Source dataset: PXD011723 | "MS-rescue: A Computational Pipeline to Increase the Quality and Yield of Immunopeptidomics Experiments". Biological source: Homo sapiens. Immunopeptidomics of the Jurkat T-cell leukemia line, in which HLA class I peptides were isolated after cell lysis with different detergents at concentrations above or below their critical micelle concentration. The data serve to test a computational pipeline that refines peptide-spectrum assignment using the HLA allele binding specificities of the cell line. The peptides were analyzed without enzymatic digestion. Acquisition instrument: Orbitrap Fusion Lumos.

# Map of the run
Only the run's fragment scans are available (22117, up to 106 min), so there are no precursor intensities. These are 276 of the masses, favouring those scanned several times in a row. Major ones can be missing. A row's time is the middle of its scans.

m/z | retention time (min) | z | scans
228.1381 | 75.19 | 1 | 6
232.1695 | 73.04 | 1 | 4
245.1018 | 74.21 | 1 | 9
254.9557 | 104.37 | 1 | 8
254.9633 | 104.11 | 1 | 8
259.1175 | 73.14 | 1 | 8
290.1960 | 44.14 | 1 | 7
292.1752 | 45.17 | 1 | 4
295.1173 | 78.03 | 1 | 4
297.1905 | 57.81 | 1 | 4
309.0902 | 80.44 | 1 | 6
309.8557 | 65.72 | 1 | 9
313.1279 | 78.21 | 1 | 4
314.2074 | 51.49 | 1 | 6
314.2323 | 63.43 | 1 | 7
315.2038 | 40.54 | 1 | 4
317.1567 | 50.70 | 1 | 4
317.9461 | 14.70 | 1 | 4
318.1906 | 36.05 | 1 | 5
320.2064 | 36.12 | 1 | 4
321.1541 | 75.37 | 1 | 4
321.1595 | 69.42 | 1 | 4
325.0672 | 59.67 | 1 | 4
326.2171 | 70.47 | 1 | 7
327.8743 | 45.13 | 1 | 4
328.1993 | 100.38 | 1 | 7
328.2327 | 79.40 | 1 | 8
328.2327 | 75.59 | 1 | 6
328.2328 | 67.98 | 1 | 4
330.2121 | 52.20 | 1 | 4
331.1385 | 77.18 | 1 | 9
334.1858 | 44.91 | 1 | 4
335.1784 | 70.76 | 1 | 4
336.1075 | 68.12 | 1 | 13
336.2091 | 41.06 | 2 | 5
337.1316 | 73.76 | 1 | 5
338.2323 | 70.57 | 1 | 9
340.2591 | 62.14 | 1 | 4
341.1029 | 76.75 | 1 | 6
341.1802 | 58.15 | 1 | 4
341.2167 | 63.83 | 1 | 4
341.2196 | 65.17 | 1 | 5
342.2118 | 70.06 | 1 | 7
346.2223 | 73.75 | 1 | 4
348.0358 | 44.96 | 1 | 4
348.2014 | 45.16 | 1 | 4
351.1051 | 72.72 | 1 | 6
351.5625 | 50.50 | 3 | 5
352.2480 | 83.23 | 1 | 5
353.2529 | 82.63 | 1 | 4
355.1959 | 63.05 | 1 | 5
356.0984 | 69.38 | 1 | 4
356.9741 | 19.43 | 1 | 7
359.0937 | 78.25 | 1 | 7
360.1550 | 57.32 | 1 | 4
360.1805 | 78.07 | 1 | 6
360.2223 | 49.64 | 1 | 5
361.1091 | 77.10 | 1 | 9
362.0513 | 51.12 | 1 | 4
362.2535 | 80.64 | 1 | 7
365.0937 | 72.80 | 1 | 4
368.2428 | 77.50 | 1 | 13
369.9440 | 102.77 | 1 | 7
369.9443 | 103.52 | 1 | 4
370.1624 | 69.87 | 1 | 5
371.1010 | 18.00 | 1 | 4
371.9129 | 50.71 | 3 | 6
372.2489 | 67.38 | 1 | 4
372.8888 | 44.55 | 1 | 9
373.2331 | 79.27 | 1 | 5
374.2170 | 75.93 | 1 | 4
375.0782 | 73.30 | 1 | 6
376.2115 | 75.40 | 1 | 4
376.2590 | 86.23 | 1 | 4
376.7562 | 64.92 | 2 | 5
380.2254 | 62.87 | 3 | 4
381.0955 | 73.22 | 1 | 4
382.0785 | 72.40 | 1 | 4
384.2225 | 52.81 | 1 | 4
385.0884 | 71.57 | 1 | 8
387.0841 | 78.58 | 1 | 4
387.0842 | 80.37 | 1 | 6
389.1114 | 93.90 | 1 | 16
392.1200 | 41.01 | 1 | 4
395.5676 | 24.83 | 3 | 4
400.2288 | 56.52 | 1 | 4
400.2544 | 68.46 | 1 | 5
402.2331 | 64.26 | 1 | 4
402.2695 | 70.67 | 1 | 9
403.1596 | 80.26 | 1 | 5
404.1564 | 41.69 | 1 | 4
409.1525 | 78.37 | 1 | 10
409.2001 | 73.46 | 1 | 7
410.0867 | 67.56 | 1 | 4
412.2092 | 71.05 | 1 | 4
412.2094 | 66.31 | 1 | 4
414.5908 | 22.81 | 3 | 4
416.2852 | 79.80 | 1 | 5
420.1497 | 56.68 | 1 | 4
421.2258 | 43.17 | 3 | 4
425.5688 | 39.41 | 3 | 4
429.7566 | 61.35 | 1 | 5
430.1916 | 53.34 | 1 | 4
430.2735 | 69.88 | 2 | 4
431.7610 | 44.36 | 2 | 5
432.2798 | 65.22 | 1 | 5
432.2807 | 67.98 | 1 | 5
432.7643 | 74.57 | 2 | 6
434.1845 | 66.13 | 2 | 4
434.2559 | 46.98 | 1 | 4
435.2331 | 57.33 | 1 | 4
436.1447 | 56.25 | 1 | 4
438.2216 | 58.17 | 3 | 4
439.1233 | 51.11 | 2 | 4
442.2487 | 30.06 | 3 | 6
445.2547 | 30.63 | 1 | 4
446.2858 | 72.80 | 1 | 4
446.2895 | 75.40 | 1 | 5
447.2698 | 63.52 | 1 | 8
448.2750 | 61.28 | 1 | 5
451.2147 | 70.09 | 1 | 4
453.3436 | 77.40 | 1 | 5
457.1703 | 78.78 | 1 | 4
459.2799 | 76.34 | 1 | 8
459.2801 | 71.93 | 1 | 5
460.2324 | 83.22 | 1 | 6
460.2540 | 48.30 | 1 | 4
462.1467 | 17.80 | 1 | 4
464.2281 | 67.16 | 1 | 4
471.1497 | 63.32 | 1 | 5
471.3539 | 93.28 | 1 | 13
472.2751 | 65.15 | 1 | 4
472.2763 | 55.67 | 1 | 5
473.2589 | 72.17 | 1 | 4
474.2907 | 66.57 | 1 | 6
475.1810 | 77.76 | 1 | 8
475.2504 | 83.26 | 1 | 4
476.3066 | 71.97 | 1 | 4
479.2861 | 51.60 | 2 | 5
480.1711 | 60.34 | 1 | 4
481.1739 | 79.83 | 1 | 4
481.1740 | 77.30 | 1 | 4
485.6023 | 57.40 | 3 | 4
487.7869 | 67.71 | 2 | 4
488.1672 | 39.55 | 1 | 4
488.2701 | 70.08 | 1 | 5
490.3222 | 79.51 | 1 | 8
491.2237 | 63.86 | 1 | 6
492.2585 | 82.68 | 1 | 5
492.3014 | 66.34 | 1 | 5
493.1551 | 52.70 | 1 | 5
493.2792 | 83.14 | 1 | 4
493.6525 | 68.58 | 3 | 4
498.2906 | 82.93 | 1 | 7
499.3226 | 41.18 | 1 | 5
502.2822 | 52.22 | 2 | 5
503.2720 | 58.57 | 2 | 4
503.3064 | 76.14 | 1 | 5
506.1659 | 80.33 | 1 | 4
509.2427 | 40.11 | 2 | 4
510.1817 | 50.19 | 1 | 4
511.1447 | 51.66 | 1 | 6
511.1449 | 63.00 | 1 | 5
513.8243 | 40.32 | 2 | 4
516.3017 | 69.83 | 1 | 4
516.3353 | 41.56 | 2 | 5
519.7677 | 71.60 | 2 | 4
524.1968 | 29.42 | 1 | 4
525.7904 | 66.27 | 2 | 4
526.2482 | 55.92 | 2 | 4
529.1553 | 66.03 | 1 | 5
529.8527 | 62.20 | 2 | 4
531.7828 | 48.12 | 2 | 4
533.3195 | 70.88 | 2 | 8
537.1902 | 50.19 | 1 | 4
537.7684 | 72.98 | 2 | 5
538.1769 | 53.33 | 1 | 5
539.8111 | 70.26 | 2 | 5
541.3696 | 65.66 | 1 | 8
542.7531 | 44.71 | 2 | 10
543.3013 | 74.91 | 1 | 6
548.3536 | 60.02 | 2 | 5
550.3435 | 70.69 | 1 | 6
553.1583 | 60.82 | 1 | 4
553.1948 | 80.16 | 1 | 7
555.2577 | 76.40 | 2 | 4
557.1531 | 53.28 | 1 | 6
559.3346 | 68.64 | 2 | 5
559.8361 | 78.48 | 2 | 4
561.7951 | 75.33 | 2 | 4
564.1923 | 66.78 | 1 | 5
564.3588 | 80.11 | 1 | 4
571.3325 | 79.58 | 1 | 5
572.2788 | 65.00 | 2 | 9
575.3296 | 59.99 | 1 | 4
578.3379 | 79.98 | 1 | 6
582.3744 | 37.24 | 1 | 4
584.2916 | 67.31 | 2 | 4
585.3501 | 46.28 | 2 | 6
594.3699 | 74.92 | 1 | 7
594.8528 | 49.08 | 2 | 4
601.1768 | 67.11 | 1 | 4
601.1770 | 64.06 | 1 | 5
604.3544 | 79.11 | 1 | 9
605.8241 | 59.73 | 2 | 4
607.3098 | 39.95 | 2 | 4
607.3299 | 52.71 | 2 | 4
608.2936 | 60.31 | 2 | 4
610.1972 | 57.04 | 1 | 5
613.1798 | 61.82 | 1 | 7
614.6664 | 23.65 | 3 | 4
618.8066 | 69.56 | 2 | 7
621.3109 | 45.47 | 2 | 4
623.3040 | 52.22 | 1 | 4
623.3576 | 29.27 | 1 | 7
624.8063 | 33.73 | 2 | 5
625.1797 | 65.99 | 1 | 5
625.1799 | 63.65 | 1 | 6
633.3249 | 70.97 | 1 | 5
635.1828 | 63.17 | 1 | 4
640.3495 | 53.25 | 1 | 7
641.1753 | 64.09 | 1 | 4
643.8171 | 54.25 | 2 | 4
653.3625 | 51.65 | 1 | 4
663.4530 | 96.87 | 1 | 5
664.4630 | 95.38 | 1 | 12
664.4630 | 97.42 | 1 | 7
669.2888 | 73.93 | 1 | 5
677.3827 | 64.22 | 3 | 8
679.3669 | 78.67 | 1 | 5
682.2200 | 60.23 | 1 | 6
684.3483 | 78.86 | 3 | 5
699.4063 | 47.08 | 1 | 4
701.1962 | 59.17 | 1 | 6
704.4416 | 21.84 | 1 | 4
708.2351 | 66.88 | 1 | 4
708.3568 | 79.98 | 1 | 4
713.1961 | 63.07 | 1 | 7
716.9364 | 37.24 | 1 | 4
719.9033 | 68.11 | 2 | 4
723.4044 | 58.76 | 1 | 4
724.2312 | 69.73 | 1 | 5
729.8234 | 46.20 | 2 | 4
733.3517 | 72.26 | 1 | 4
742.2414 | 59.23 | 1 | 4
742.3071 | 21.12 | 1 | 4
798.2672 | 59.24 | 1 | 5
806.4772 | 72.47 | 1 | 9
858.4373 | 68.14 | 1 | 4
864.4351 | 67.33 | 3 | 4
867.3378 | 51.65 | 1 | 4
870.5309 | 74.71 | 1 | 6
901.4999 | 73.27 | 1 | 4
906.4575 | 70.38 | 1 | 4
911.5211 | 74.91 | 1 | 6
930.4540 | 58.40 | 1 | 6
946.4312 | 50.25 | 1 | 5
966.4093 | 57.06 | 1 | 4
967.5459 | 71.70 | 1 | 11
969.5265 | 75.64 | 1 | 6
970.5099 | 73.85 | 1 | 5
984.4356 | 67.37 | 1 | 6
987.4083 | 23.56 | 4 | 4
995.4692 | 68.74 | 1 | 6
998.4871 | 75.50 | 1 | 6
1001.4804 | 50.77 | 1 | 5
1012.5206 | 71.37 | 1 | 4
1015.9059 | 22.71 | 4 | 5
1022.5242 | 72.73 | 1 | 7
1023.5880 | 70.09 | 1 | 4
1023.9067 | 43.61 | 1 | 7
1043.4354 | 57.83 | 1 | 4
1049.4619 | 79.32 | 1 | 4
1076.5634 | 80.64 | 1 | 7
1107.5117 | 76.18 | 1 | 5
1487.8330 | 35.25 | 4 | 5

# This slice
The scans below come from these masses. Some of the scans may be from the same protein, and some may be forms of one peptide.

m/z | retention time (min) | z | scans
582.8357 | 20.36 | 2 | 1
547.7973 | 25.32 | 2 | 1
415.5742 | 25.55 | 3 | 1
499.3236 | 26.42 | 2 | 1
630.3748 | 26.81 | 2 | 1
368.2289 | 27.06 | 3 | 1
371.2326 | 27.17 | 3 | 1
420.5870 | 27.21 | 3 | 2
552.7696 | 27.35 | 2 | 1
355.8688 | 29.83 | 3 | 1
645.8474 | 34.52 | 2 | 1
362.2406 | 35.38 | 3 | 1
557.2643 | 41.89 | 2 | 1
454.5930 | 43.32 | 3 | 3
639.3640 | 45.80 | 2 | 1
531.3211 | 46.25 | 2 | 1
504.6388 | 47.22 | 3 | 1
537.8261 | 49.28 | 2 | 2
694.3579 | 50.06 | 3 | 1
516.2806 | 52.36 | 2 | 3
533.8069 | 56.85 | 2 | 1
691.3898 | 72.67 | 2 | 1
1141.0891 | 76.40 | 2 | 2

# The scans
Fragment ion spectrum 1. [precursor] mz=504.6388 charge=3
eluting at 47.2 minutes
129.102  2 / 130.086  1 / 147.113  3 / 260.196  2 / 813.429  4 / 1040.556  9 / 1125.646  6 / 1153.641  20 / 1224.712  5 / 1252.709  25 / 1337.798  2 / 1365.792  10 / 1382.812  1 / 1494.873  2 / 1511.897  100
Explained peaks: 147.113 y1 | 260.196 y2 | 813.429 b7 | 1040.556 b10 | 1153.641 b11 | 1252.709 b12 | 1365.792 b13 | 129.102 y1-H2O | 130.086 y1-NH3 | 1337.798 y13-H2O | 1125.646 a11 | 1224.712 a12 | 1511.897 p
Candidates:
* RVRNATDAVGIVLK, fairly confident
Protein: Small ribosomal subunit protein mS29 (DAP3, P51398)

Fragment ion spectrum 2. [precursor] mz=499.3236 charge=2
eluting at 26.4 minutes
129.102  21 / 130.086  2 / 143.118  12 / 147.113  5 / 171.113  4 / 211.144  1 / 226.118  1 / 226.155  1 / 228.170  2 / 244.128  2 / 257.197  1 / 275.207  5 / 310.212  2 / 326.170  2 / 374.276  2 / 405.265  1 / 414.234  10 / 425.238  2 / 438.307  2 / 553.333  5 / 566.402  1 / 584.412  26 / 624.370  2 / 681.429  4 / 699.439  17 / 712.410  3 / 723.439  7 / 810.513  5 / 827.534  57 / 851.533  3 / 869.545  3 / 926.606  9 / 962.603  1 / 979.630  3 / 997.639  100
Explained peaks: 147.113 y1 | 275.207 y2 | 374.276 y3 | 584.412 y5 | 699.439 y6 | 827.534 y7 | 926.606 y8 | 171.113 b2 | 414.234 b4 | 624.370 b6 | 723.439 b7 | 851.533 b8 | 129.102 y1-H2O | 130.086 y1-NH3 | 257.197 y2-H2O | 681.429 y6-H2O | 810.513 y7-NH3 | 405.265 y7-H2O 2+ | 143.118 a2 | 997.639 p | 211.144 int. PL | 228.170 int. VK | 244.128 int. KD | 310.212 int. PLV | 326.170 int. DPL | 425.238 int. DPLV | 438.307 int. PLVK
Candidates:
* AVKDPLVKK, confident
Protein: Integrator complex subunit 12 (INTS12, Q96CB8)

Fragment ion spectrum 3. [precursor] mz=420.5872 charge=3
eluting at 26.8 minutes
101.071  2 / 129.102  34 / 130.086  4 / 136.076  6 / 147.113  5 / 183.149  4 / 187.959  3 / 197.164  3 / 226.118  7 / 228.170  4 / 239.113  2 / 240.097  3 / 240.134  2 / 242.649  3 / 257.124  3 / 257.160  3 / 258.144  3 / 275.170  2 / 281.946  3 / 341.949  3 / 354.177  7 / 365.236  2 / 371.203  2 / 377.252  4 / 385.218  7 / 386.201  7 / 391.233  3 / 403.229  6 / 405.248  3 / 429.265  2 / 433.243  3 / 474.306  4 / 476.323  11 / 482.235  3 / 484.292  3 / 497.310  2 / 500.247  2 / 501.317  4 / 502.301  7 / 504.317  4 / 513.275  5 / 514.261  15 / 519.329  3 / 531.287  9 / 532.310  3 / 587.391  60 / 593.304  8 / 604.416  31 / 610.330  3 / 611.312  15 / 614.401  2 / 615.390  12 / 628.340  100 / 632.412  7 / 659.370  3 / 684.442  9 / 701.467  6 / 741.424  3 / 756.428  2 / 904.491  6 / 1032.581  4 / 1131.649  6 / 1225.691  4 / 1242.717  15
Explained peaks: 147.113 y1 | 275.170 y2 | 403.229 y3 | 531.287 y4 | 628.340 y5 | 741.424 y6 | 904.491 y7 | 1032.581 y8 | 1131.649 y9 | 228.170 b2 | 519.329 b4 | 632.412 b5 | 365.236 b6 2+ | 429.265 b7 2+ | 129.102 y1-H2O | 130.086 y1-NH3 | 257.160 y2-H2O | 258.144 y2-NH3 | 385.218 y3-H2O | 386.201 y3-NH3 | 513.275 y4-H2O | 514.261 y4-NH3 | 611.312 y5-NH3 | 501.317 b4-H2O | 502.301 b4-NH3 | 614.401 b5-H2O | 615.390 b5-NH3 | 484.292 b8-H2O 2+ | 604.416 a5 | 226.118 int. PQ | 257.124 int. QQ | 354.177 int. PQQ | 391.233 int. VKY | 405.248 int. KYL | 482.235 int. PQQQ | 504.317 int. VKYL | 101.071 Imm-Q | 136.076 Imm-Y
Candidates:
* KVKYLPQQQK, confident
Protein: Protein mono-ADP-ribosyltransferase PARP4 (PARP4, Q9UKK3)

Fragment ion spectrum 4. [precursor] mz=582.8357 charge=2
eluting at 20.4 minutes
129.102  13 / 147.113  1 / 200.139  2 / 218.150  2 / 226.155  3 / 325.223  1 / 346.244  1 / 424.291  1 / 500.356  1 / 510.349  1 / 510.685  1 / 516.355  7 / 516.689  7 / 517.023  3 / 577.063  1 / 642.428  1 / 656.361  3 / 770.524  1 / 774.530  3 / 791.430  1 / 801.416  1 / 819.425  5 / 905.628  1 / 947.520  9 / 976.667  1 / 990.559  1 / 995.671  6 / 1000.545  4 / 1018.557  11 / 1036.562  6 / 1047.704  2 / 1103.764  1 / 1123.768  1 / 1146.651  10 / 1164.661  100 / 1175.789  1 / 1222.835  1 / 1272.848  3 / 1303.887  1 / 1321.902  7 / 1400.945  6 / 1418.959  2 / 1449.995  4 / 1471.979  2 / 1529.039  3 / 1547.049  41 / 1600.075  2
Explained peaks: 147.113 y1 | 218.150 y2 | 346.244 y3 | 656.361 b5 | 819.425 b6 | 947.520 b7 | 1018.557 b8 | 129.102 y1-H2O | 200.139 y2-H2O | 801.416 b6-H2O | 1000.545 b8-H2O | 791.430 a6 | 990.559 a8 | 1164.661 p
Candidates:
* RAYHKYKAK, fairly confident
Protein: Large ribosomal subunit protein uL2 (RPL8, P62917)

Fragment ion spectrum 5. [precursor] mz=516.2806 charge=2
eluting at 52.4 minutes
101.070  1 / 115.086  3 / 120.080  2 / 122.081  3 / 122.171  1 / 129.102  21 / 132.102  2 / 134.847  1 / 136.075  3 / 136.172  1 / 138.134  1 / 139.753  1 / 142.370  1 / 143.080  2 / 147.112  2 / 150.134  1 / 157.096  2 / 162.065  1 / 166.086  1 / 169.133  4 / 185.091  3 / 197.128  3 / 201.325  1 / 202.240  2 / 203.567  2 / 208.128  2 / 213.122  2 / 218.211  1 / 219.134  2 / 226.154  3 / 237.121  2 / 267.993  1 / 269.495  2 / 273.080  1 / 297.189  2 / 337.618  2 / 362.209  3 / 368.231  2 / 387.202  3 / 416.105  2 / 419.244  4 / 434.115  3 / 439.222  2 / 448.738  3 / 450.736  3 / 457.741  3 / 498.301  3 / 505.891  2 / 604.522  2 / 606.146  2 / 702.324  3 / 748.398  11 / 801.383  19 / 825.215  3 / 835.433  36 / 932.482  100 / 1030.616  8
Explained peaks: 132.102 y1 | 362.209 y3 | 748.398 y6 | 835.433 y7 | 932.482 y8 | 197.128 b2 | 801.383 b7 | 450.736 b8 2+ | 457.741 y8-H2O 2+ | 169.133 a2 | 157.096 int. PS-CO | 185.091 int. PS | 702.324 int. PSTERM
Candidates:
* VPSTERMVL, confident
Protein: Nucleolar transcription factor 1 (UBTF, P17480)

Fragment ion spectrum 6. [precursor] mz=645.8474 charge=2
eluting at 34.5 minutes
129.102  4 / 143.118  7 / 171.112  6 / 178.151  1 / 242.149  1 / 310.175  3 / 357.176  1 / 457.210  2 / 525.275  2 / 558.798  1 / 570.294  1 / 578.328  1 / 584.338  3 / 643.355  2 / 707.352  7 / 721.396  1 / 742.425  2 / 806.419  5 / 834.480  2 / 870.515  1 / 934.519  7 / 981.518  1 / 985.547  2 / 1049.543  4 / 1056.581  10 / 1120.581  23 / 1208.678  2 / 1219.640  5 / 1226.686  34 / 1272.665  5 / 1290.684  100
Explained peaks: 310.175 y2 | 457.210 y3 | 570.294 y4 | 707.352 y5 | 806.419 y6 | 934.519 y7 | 1049.543 y8 | 525.275 y8 2+ | 1120.581 y9 | 1219.640 y10 | 171.112 b2 | 242.149 b3 | 357.176 b4 | 584.338 b6 | 721.396 b7 | 834.480 b8 | 981.518 b9 | 129.102 y1-H2O | 643.355 y5-CH4SO | 742.425 y6-CH4SO | 870.515 y7-CH4SO | 985.547 y8-CH4SO | 1056.581 y9-CH4SO | 143.118 a2 | 1290.684 p
Candidates:
* AVADKVHLM(ox)YK, confident
Protein: E3 ubiquitin/ISG15 ligase TRIM25 (TRIM25, Q14258)

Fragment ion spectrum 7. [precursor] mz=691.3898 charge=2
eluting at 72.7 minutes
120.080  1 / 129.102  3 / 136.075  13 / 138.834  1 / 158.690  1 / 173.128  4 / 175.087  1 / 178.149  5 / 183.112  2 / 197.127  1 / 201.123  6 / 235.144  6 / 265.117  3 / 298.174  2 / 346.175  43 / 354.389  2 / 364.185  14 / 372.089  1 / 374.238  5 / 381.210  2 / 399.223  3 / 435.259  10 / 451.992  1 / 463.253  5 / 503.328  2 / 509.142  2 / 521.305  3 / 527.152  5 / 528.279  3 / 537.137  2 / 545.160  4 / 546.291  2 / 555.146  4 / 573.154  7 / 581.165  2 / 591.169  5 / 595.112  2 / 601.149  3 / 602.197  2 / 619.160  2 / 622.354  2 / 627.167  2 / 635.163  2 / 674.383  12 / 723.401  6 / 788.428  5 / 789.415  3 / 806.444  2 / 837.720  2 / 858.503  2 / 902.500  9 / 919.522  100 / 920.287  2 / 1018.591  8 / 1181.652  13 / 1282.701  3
Explained peaks: 374.238 y3 | 521.305 y4 | 622.354 y5 | 723.401 y6 | 919.522 y8 | 1018.591 y9 | 1181.652 y10 | 1282.701 y11 | 201.123 b2 | 364.185 b3 | 463.253 b4 | 902.500 y8-NH3 | 183.112 b2-H2O | 346.175 b3-H2O | 173.128 a2 | 435.259 a4 | 197.127 int. VP | 265.117 int. TY | 298.174 int. PVT | 399.223 int. PVTT | 546.291 int. PVTTF | 674.383 int. PVTTFK | 120.080 Imm-F | 136.075 Imm-Y
Candidates:
* VTYVPVTTFKNL, confident
Protein: Large ribosomal subunit protein eL31 (RPL31, P62899)

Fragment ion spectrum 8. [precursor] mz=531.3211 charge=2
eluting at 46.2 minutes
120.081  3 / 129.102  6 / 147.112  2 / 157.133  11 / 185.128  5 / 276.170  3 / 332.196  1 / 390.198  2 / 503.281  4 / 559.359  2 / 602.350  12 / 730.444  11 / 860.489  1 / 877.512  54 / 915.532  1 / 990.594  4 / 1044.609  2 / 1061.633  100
Explained peaks: 147.112 y1 | 390.198 y3 | 503.281 y4 | 602.350 y5 | 730.444 y6 | 877.512 y7 | 990.594 y8 | 185.128 b2 | 332.196 b3 | 559.359 b5 | 915.532 b8 | 129.102 y1-H2O | 860.489 y7-NH3 | 157.133 a2 | 1061.633 p | 276.170 int. FK | 120.081 Imm-F
Candidates:
* AIFKVLNEK, confident
Protein: Nucleolar protein 58 (NOP58, Q9Y2X3)

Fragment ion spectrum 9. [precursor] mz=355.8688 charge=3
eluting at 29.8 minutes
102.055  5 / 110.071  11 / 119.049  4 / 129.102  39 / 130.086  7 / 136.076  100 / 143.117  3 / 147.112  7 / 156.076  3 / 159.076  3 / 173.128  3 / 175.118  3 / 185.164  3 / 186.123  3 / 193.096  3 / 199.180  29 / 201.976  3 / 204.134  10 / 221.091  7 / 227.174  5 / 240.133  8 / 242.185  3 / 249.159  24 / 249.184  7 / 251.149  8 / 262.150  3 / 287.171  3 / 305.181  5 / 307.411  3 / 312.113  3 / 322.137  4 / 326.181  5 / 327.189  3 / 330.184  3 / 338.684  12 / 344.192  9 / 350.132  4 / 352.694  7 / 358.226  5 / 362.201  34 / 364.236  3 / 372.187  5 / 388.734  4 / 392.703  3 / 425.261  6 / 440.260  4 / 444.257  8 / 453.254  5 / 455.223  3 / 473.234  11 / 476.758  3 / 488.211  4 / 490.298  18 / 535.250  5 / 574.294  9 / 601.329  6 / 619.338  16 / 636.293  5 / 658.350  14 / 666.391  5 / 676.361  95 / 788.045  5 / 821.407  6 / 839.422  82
Explained peaks: 147.112 y1 | 204.134 y2 | 305.181 y3 | 362.201 y4 | 490.298 y5 | 619.338 y6 | 676.361 y7 | 338.684 y7 2+ | 839.422 y8 | 476.758 y9 2+ | 227.174 b2 | 129.102 y1-H2O | 130.086 y1-NH3 | 186.123 y2-H2O | 287.171 y3-H2O | 344.192 y4-H2O | 601.329 y6-H2O | 658.350 y7-H2O | 821.407 y8-H2O | 199.180 a2 | 159.076 int. GT | 193.096 int. YG-CO | 221.091 int. YG | 350.132 int. YGE | 372.187 int. GEKG | 102.055 Imm-E | 136.076 Imm-Y
Candidates:
* LLYGEKGTGK, confident
Protein: Small ribosomal subunit protein mS29 (DAP3, P51398)

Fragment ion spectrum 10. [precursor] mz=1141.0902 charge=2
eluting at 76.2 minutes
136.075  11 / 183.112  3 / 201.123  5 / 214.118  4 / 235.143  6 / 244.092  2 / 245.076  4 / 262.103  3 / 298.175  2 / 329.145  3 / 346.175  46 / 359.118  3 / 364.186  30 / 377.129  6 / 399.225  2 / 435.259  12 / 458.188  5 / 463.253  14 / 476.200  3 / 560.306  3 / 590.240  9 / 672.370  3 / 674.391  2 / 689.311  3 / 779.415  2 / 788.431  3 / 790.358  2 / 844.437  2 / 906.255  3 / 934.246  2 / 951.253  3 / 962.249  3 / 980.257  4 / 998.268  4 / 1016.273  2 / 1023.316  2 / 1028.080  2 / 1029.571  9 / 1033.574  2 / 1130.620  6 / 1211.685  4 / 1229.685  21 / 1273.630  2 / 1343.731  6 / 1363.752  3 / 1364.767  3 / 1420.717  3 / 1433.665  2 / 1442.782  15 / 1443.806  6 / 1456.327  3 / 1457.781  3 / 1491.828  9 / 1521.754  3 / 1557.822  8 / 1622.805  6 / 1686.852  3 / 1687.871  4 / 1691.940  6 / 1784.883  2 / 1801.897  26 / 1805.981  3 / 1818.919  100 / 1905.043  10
Compared with scan 7, the neutral mass is about 899.40 Da heavier. Recurring here: scan 7's b2, b3 and b4. Moved by the same mass: scan 7's y3 to 1273.630 (y11 here), y4 to 1420.717 (y12 here), y5 to 1521.754 (y13 here), y6 to 1622.805 (y14 here), y8 to 1818.919 (y16 here).
Explained peaks: 262.103 y2 | 377.129 y3 | 476.200 y4 | 590.240 y5 | 689.311 y6 | 790.358 y7 | 1273.630 y11 | 1420.717 y12 | 1521.754 y13 | 1622.805 y14 | 1818.919 y16 | 201.123 b2 | 364.186 b3 | 463.253 b4 | 560.306 b5 | 1363.752 b12 | 1491.828 b13 | 1691.940 b15 | 1805.981 b16 | 1905.043 b17 | 244.092 y2-H2O | 245.076 y2-NH3 | 359.118 y3-H2O | 458.188 y4-H2O | 1801.897 y16-NH3 | 183.112 b2-H2O | 346.175 b3-H2O | 788.431 b14-NH3 2+ | 435.259 a4 | 214.118 int. VN | 298.175 int. PVT | 329.145 int. NVD | 399.225 int. PVTT | 674.391 int. PVTTFK | 136.075 Imm-Y | 1364.767 b12 isotope
Candidates:
* VTYVPVTTFKNLQTVNVDEN, confident
Protein: Large ribosomal subunit protein eL31 (RPL31, P62899)

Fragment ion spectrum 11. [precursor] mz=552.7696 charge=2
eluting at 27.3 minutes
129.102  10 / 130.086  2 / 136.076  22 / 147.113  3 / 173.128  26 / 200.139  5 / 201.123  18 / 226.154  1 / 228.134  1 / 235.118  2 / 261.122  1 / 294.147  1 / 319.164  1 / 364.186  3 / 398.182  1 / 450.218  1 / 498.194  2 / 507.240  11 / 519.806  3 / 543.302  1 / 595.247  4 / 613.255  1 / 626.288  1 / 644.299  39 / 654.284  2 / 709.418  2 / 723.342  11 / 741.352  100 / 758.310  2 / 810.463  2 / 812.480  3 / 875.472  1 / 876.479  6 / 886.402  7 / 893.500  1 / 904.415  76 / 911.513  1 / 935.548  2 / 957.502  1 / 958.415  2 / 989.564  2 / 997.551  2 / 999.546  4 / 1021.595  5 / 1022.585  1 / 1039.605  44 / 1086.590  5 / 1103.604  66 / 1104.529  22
Explained peaks: 147.113 y1 | 450.218 y4 | 507.240 y5 | 644.299 y6 | 741.352 y7 | 904.415 y8 | 201.123 b2 | 364.186 b3 | 129.102 y1-H2O | 130.086 y1-NH3 | 626.288 y6-H2O | 723.342 y7-H2O | 886.402 y8-H2O | 173.128 a2 | 1104.529 p | 235.118 int. PH | 261.122 int. YP | 398.182 int. YPH | 595.247 int. PHGSTD | 136.076 Imm-Y
Candidates:
* SIYPHGSTDK, confident
Protein: Proteasome subunit beta type-7 (PSMB7, Q99436)

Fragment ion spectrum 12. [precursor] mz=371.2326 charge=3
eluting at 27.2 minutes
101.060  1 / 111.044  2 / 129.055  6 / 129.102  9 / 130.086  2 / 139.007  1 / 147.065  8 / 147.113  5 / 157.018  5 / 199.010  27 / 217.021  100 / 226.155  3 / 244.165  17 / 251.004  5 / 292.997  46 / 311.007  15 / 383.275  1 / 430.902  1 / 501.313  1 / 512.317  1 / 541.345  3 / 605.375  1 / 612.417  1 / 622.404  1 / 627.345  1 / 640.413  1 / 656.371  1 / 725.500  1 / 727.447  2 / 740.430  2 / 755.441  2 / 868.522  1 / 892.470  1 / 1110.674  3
Explained peaks: 147.113 y1 | 244.165 y2 | 541.345 b5 | 640.413 b6 | 868.522 b8 | 129.102 y1-H2O | 130.086 y1-NH3 | 226.155 y2-H2O | 622.404 b6-H2O | 612.417 a6
Candidates:
* KLNGKVIDPK, fairly confident
Protein: Heterogeneous nuclear ribonucleoprotein D0 (HNRNPD, Q14103)

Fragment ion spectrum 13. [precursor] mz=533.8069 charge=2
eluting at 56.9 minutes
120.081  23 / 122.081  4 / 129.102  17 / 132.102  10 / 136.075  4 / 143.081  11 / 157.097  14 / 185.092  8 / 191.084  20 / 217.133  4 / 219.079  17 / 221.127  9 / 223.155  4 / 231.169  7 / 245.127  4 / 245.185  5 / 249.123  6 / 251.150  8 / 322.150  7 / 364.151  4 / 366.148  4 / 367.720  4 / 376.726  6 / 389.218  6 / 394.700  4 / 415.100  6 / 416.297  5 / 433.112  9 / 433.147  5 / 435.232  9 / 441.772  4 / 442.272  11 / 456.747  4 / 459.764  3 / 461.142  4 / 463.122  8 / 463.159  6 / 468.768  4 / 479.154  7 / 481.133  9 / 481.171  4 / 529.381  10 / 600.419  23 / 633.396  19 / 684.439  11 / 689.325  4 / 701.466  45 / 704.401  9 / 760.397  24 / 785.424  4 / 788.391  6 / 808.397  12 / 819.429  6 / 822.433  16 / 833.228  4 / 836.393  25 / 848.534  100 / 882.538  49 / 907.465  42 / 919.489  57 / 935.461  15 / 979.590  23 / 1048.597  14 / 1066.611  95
Explained peaks: 416.297 y3 | 529.381 y4 | 600.419 y5 | 701.466 y6 | 848.534 y7 | 219.079 b2 | 366.148 b3 | 129.102 y1-H2O | 684.439 y6-NH3 | 191.084 a2 | 1066.611 p | 120.081 Imm-F
Candidates:
* SMFTAILRK, confident
Protein: Neurobeachin (NBEA, Q8NFP9)

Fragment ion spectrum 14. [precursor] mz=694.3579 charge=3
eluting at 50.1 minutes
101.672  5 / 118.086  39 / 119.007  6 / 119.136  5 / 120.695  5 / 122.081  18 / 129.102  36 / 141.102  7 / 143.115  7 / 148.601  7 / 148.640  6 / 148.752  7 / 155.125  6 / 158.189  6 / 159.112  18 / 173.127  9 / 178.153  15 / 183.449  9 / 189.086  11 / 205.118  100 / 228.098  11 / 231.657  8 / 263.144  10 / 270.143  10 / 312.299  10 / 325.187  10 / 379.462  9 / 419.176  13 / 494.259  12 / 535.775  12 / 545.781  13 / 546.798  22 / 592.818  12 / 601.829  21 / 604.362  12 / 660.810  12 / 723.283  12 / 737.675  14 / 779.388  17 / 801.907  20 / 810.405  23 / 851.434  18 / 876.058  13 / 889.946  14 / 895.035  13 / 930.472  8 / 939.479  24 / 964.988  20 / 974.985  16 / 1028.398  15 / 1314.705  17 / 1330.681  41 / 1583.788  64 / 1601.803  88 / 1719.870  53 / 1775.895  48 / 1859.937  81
Explained peaks: 118.086 y1 | 205.118 y2 | 129.102 b2 2+ | 494.259 b9 2+ | 1330.681 b12 | 810.405 b15 2+ | 1775.895 b17 | 535.775 b10-H2O 2+ | 1601.803 b15-H2O | 851.434 b16-NH3 2+ | 189.086 int. ST | 419.176 int. TTDT
Candidates:
* KKENVATTDTLESTTVGTSV, fairly confident
Protein: Lysine--tRNA ligase (KARS1, Q15046)

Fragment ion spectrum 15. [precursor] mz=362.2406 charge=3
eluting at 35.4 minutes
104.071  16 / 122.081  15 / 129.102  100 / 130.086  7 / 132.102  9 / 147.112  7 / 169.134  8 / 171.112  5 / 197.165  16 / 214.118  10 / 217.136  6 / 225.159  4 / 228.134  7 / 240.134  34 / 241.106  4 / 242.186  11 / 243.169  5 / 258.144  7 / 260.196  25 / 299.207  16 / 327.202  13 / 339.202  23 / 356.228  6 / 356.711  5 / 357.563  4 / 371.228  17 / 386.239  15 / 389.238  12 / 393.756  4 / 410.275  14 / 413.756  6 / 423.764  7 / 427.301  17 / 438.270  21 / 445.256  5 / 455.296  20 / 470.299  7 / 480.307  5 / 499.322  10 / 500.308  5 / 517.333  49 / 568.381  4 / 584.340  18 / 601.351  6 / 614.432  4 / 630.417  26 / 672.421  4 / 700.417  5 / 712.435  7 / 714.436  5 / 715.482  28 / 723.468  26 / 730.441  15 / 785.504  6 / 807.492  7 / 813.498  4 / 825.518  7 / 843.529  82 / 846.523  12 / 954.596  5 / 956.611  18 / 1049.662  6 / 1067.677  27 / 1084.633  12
Explained peaks: 132.102 y1 | 260.196 y2 | 389.238 y3 | 517.333 y4 | 630.417 y5 | 393.756 y7 2+ | 843.529 y8 | 956.611 y9 | 242.186 b2 | 299.207 b3 | 356.228 b4 | 455.296 b5 | 568.381 b6 | 825.518 b8 | 243.169 y2-NH3 | 371.228 y3-H2O | 499.322 y4-H2O | 500.308 y4-NH3 | 413.756 y8-NH3 2+ | 470.299 y9-NH3 2+ | 225.159 b2-NH3 | 339.202 b4-NH3 | 438.270 b5-NH3 | 427.301 a5 | 171.112 int. LG | 214.118 int. GGV | 228.134 int. LGG | 240.134 int. KE-H2O | 258.144 int. KE | 327.202 int. LGGV | 386.239 int. KEK
Candidates:
* KLGGVIKEKL, confident
Protein: Nucleolar protein 58 (NOP58, Q9Y2X3)

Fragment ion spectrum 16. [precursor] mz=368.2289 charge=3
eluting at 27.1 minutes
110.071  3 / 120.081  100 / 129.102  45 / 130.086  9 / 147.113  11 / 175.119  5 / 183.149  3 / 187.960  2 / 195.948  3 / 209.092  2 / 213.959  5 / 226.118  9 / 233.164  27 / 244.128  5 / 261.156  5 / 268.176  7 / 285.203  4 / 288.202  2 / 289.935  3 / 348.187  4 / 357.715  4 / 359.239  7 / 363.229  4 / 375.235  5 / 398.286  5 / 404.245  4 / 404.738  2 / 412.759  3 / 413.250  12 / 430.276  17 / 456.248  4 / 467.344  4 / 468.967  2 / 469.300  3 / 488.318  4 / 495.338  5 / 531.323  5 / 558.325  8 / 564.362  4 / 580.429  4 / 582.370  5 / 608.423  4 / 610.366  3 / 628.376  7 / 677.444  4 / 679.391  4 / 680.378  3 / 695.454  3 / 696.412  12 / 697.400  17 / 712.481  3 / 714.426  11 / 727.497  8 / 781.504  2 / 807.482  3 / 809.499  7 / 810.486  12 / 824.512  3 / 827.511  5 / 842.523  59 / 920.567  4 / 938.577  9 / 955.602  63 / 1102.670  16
Explained peaks: 147.113 y1 | 348.187 y3 | 558.325 y5 | 714.426 y6 | 357.715 y6 2+ | 955.602 y8 | 261.156 b2 | 842.523 b7 | 129.102 y1-H2O | 130.086 y1-NH3 | 244.128 y2-NH3 | 696.412 y6-H2O | 697.400 y6-NH3 | 938.577 y8-NH3 | 469.300 y8-H2O 2+ | 824.512 b7-H2O | 412.759 b7-H2O 2+ | 413.250 b7-NH3 2+ | 233.164 a2 | 1102.670 p | 285.203 int. KR | 398.286 int. LKR | 495.338 int. LKRP | 120.081 Imm-F
Candidates:
* FLKRPISNK, confident
Protein: Box C/D snoRNA protein 1 (ZNHIT6, Q9NWK9)

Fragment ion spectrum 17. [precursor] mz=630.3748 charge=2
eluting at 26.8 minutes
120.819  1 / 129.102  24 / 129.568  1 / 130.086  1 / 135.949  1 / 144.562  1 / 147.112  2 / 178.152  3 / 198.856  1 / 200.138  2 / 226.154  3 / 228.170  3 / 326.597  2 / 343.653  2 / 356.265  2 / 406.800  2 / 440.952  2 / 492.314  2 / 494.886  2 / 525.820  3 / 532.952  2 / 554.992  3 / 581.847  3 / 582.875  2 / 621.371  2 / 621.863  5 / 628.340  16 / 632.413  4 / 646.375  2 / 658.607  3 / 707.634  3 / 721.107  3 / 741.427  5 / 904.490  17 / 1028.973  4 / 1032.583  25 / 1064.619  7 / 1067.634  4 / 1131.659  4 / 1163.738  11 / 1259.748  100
Same neutral mass as scan 3, at another charge and at about the same time. The peaks in common include that scan's b2, b5, y1, y5, y6, y7, y8 and y9.
Explained peaks: 147.112 y1 | 628.340 y5 | 741.427 y6 | 904.490 y7 | 1032.583 y8 | 1131.659 y9 | 228.170 b2 | 356.265 b3 | 632.413 b5 | 129.102 y1-H2O | 130.086 y1-NH3 | 621.371 p-H2O 2+ | 621.863 p-NH3 2+ | 1259.748 p
Candidates:
* KVKYLPQQQK, confident
Protein: Protein mono-ADP-ribosyltransferase PARP4 (PARP4, Q9UKK3)

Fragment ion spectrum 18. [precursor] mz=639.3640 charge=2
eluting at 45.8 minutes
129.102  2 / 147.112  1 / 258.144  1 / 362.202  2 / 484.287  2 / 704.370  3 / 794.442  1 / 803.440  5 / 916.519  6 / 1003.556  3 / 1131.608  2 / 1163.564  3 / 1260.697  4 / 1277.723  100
Explained peaks: 147.112 y1 | 362.202 y3 | 794.442 y7 | 484.287 b4 | 704.370 b6 | 803.440 b7 | 916.519 b8 | 1003.556 b9 | 1131.608 b10 | 129.102 y1-H2O | 258.144 y2-NH3 | 1277.723 p
Candidates:
* RVLDGYVISQK, confident
Protein: Centrosomal protein of 97 kDa (CEP97, Q8IW35)

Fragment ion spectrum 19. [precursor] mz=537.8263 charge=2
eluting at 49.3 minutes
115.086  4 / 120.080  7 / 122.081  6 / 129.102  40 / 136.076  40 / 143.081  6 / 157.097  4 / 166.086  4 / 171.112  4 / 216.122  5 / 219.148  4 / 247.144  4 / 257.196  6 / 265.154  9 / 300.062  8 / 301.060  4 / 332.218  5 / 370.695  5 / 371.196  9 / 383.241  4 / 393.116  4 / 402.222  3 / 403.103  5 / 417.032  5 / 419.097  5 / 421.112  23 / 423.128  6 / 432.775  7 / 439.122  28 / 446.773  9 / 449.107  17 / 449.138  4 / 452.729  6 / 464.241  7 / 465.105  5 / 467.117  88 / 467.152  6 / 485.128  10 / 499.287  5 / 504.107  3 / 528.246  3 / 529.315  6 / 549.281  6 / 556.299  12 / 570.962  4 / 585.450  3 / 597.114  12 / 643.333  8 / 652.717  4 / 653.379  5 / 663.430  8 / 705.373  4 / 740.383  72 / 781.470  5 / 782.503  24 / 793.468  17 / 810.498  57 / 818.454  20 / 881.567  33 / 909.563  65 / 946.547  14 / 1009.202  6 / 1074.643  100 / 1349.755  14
Explained peaks: 166.086 y1 | 265.154 y2 | 549.281 y4 | 705.373 y6 | 818.454 y7 | 946.547 y8 | 257.196 b2 | 663.430 b6 | 332.218 b6 2+ | 810.498 b7 | 909.563 b8 | 247.144 y2-H2O | 793.468 b7-NH3 | 446.773 b8-NH3 2+ | 782.503 a7 | 881.567 a8 | 529.315 p-NH3 2+ | 1074.643 p | 120.080 Imm-F
Candidates:
* KKIGVHFVF, confident
Protein: Cytosolic iron-sulfur assembly component 3 (CIAO3, Q9H6Q4)

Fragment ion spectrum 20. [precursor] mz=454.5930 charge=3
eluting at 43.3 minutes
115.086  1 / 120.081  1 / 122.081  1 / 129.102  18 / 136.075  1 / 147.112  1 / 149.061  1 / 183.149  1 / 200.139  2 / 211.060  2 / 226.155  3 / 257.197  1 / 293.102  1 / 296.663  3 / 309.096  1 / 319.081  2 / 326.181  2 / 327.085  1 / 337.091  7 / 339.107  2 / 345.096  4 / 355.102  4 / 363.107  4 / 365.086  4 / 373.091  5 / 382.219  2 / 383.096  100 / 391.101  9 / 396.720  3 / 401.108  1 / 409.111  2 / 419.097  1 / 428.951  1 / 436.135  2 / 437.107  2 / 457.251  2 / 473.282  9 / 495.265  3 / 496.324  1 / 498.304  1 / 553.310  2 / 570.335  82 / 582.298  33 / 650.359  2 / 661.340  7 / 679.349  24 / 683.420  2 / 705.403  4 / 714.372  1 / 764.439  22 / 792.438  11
Explained peaks: 473.282 y5 | 570.335 y6 | 683.420 y7 | 582.298 b6 | 679.349 b7 | 792.438 b8 | 396.720 b8 2+ | 553.310 y6-NH3 | 661.340 b7-H2O | 764.439 a8 | 382.219 int. PGAR | 495.265 int. PRSPG
Candidates:
* SPRSPGPLPGARGL, fairly confident
Protein: Insulin gene enhancer protein ISL-2 (ISL2, Q96A47)

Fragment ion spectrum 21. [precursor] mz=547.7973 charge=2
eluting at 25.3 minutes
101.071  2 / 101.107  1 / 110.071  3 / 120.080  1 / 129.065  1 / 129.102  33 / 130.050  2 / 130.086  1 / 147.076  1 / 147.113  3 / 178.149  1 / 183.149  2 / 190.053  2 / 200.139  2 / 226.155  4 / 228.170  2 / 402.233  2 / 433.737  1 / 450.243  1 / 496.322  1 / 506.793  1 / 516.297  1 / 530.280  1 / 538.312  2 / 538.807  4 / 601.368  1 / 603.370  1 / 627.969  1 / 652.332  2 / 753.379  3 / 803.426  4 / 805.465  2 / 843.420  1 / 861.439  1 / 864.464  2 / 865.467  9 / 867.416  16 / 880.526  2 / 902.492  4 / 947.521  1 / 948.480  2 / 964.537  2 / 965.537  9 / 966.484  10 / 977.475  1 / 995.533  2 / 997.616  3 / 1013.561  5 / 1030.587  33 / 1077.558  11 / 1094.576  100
Explained peaks: 147.113 y1 | 652.332 y6 | 753.379 y7 | 867.416 y8 | 966.484 y9 | 228.170 b2 | 861.439 b8 | 948.480 b9 | 129.102 y1-H2O | 130.086 y1-NH3 | 803.426 y8-CH4SO | 902.492 y9-CH4SO | 101.107 a1
Candidates:
* KVNTGLM(ox)TSK, leaning
* VKNTSLSMSK, doubtful
Protein: CAP-Gly domain-containing linker protein 4 (CLIP4, Q8N3C7), if the peptide is right

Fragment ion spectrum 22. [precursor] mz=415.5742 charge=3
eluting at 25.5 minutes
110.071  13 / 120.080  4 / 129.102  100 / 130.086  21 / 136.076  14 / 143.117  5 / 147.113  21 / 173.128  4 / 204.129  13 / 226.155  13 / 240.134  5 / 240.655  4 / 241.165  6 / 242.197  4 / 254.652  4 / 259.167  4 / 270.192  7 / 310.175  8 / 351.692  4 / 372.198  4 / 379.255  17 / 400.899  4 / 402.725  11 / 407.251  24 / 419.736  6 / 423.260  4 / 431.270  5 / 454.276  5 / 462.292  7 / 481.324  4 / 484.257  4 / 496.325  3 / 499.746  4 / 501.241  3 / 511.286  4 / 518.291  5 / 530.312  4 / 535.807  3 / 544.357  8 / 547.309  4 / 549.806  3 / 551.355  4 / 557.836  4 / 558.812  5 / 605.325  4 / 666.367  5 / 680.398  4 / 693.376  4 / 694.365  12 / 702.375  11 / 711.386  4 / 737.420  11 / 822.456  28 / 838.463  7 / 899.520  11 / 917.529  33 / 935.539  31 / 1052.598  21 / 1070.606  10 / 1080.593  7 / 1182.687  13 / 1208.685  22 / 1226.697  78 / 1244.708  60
Explained peaks: 147.113 y1 | 310.175 y2 | 423.260 y3 | 551.355 y4 | 680.398 y5 | 737.420 y6 | 838.463 y7 | 419.736 y7 2+ | 270.192 b2 | 407.251 b3 | 204.129 b3 2+ | 254.652 b4 2+ | 694.365 b6 | 822.456 b7 | 935.539 b8 | 549.806 b9 2+ | 129.102 y1-H2O | 130.086 y1-NH3 | 1070.606 y9-H2O | 535.807 y9-H2O 2+ | 547.309 b5-H2O | 402.725 b7-H2O 2+ | 917.529 b8-H2O | 1080.593 b9-H2O | 242.197 a2 | 379.255 a3 | 666.367 a6 | 1244.708 p | 110.071 Imm-H | 136.076 Imm-Y
Candidates:
* RIHTGEKLYK, leaning
* RLHTGEKLYK, doubtful
Protein: Zinc finger protein 766 (ZNF766, Q5HY98) (or a close relative)

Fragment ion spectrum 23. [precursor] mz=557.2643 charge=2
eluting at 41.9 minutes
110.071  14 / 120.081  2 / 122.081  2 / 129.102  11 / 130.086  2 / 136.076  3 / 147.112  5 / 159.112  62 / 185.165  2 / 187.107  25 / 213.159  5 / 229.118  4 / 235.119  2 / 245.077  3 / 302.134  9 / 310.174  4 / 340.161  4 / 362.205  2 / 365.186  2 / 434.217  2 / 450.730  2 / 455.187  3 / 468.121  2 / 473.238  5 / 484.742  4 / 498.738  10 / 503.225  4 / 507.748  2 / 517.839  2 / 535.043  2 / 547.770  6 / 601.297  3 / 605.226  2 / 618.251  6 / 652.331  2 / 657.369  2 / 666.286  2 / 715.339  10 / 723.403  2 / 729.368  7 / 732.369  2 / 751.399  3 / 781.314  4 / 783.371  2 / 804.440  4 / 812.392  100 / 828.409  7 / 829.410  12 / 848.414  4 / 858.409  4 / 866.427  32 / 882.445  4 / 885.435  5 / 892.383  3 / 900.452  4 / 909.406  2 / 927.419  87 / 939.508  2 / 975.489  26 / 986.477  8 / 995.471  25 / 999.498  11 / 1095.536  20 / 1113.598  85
Explained peaks: 147.112 y1 | 310.174 y2 | 473.238 y3 | 601.297 y4 | 715.339 y5 | 812.392 y6 | 927.419 y7 | 187.107 b2 | 302.134 b3 | 129.102 y1-H2O | 130.086 y1-NH3 | 909.406 y7-H2O | 159.112 a2 | 340.161 int. PNQ | 455.187 int. DPNQ | 503.225 int. PNQY | 666.286 int. PNQYY | 136.076 Imm-Y
Candidates:
* SVDPNQYYK, confident
Protein: Lysine--tRNA ligase (KARS1, Q15046)

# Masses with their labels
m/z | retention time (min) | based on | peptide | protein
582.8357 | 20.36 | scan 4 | RAYHKYKAK | RPL8
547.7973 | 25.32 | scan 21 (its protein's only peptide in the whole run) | KVNTGLM(ox)TSK (uncertain) | CLIP4, if the peptide is right (rests on one peptide)
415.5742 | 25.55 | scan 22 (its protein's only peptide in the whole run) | RIHTGEKLYK (I or L uncertain) | ZNF766 (or a close relative) (rests on one peptide)
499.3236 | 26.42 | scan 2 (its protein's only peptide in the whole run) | AVKDPLVKK | INTS12 (rests on one peptide)
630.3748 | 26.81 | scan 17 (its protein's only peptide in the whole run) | KVKYLPQQQK | PARP4 (rests on one peptide)
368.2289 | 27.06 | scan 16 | FLKRPISNK | ZNHIT6
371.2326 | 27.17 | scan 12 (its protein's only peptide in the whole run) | KLNGKVIDPK | HNRNPD (rests on one peptide)
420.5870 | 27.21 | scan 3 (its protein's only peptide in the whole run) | KVKYLPQQQK | PARP4 (rests on one peptide)
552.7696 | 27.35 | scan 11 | SIYPHGSTDK | PSMB7
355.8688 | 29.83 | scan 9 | LLYGEKGTGK | DAP3
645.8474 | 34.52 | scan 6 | AVADKVHLM(ox)YK | TRIM25
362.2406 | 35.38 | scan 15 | KLGGVIKEKL | NOP58
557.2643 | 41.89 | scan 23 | SVDPNQYYK | KARS1
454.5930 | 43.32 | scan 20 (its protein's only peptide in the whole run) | SPRSPGPLPGARGL | ISL2 (rests on one peptide)
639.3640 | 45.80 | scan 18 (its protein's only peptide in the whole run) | RVLDGYVISQK | CEP97 (rests on one peptide)
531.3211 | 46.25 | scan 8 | AIFKVLNEK | NOP58
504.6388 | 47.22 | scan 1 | RVRNATDAVGIVLK | DAP3
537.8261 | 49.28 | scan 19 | KKIGVHFVF | CIAO3
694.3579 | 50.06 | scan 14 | KKENVATTDTLESTTVGTSV | KARS1
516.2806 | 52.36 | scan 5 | VPSTERMVL | UBTF
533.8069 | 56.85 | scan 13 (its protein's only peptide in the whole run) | SMFTAILRK | NBEA (rests on one peptide)
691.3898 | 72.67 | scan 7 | VTYVPVTTFKNL | RPL31
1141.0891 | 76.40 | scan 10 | VTYVPVTTFKNLQTVNVDEN | RPL31

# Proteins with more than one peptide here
- Scans 1 and 9: 2 peptides of Small ribosomal subunit protein mS29 (DAP3, P51398). These scans cover residues 125-134 and 232-245 of its 398 residues.
- Scans 7 and 10: 2 peptides of Large ribosomal subunit protein eL31 (RPL31, P62899). These scans cover residues 106-125 of its 125 residues.
- Scans 8 and 15: 2 peptides of Nucleolar protein 58 (NOP58, Q9Y2X3). These scans cover residues 12-20 and 93-102 of its 529 residues.
- Scans 14 and 23: 2 peptides of Lysine--tRNA ligase (KARS1, Q15046). These scans cover residues 70-78 and 578-597 of its 597 residues.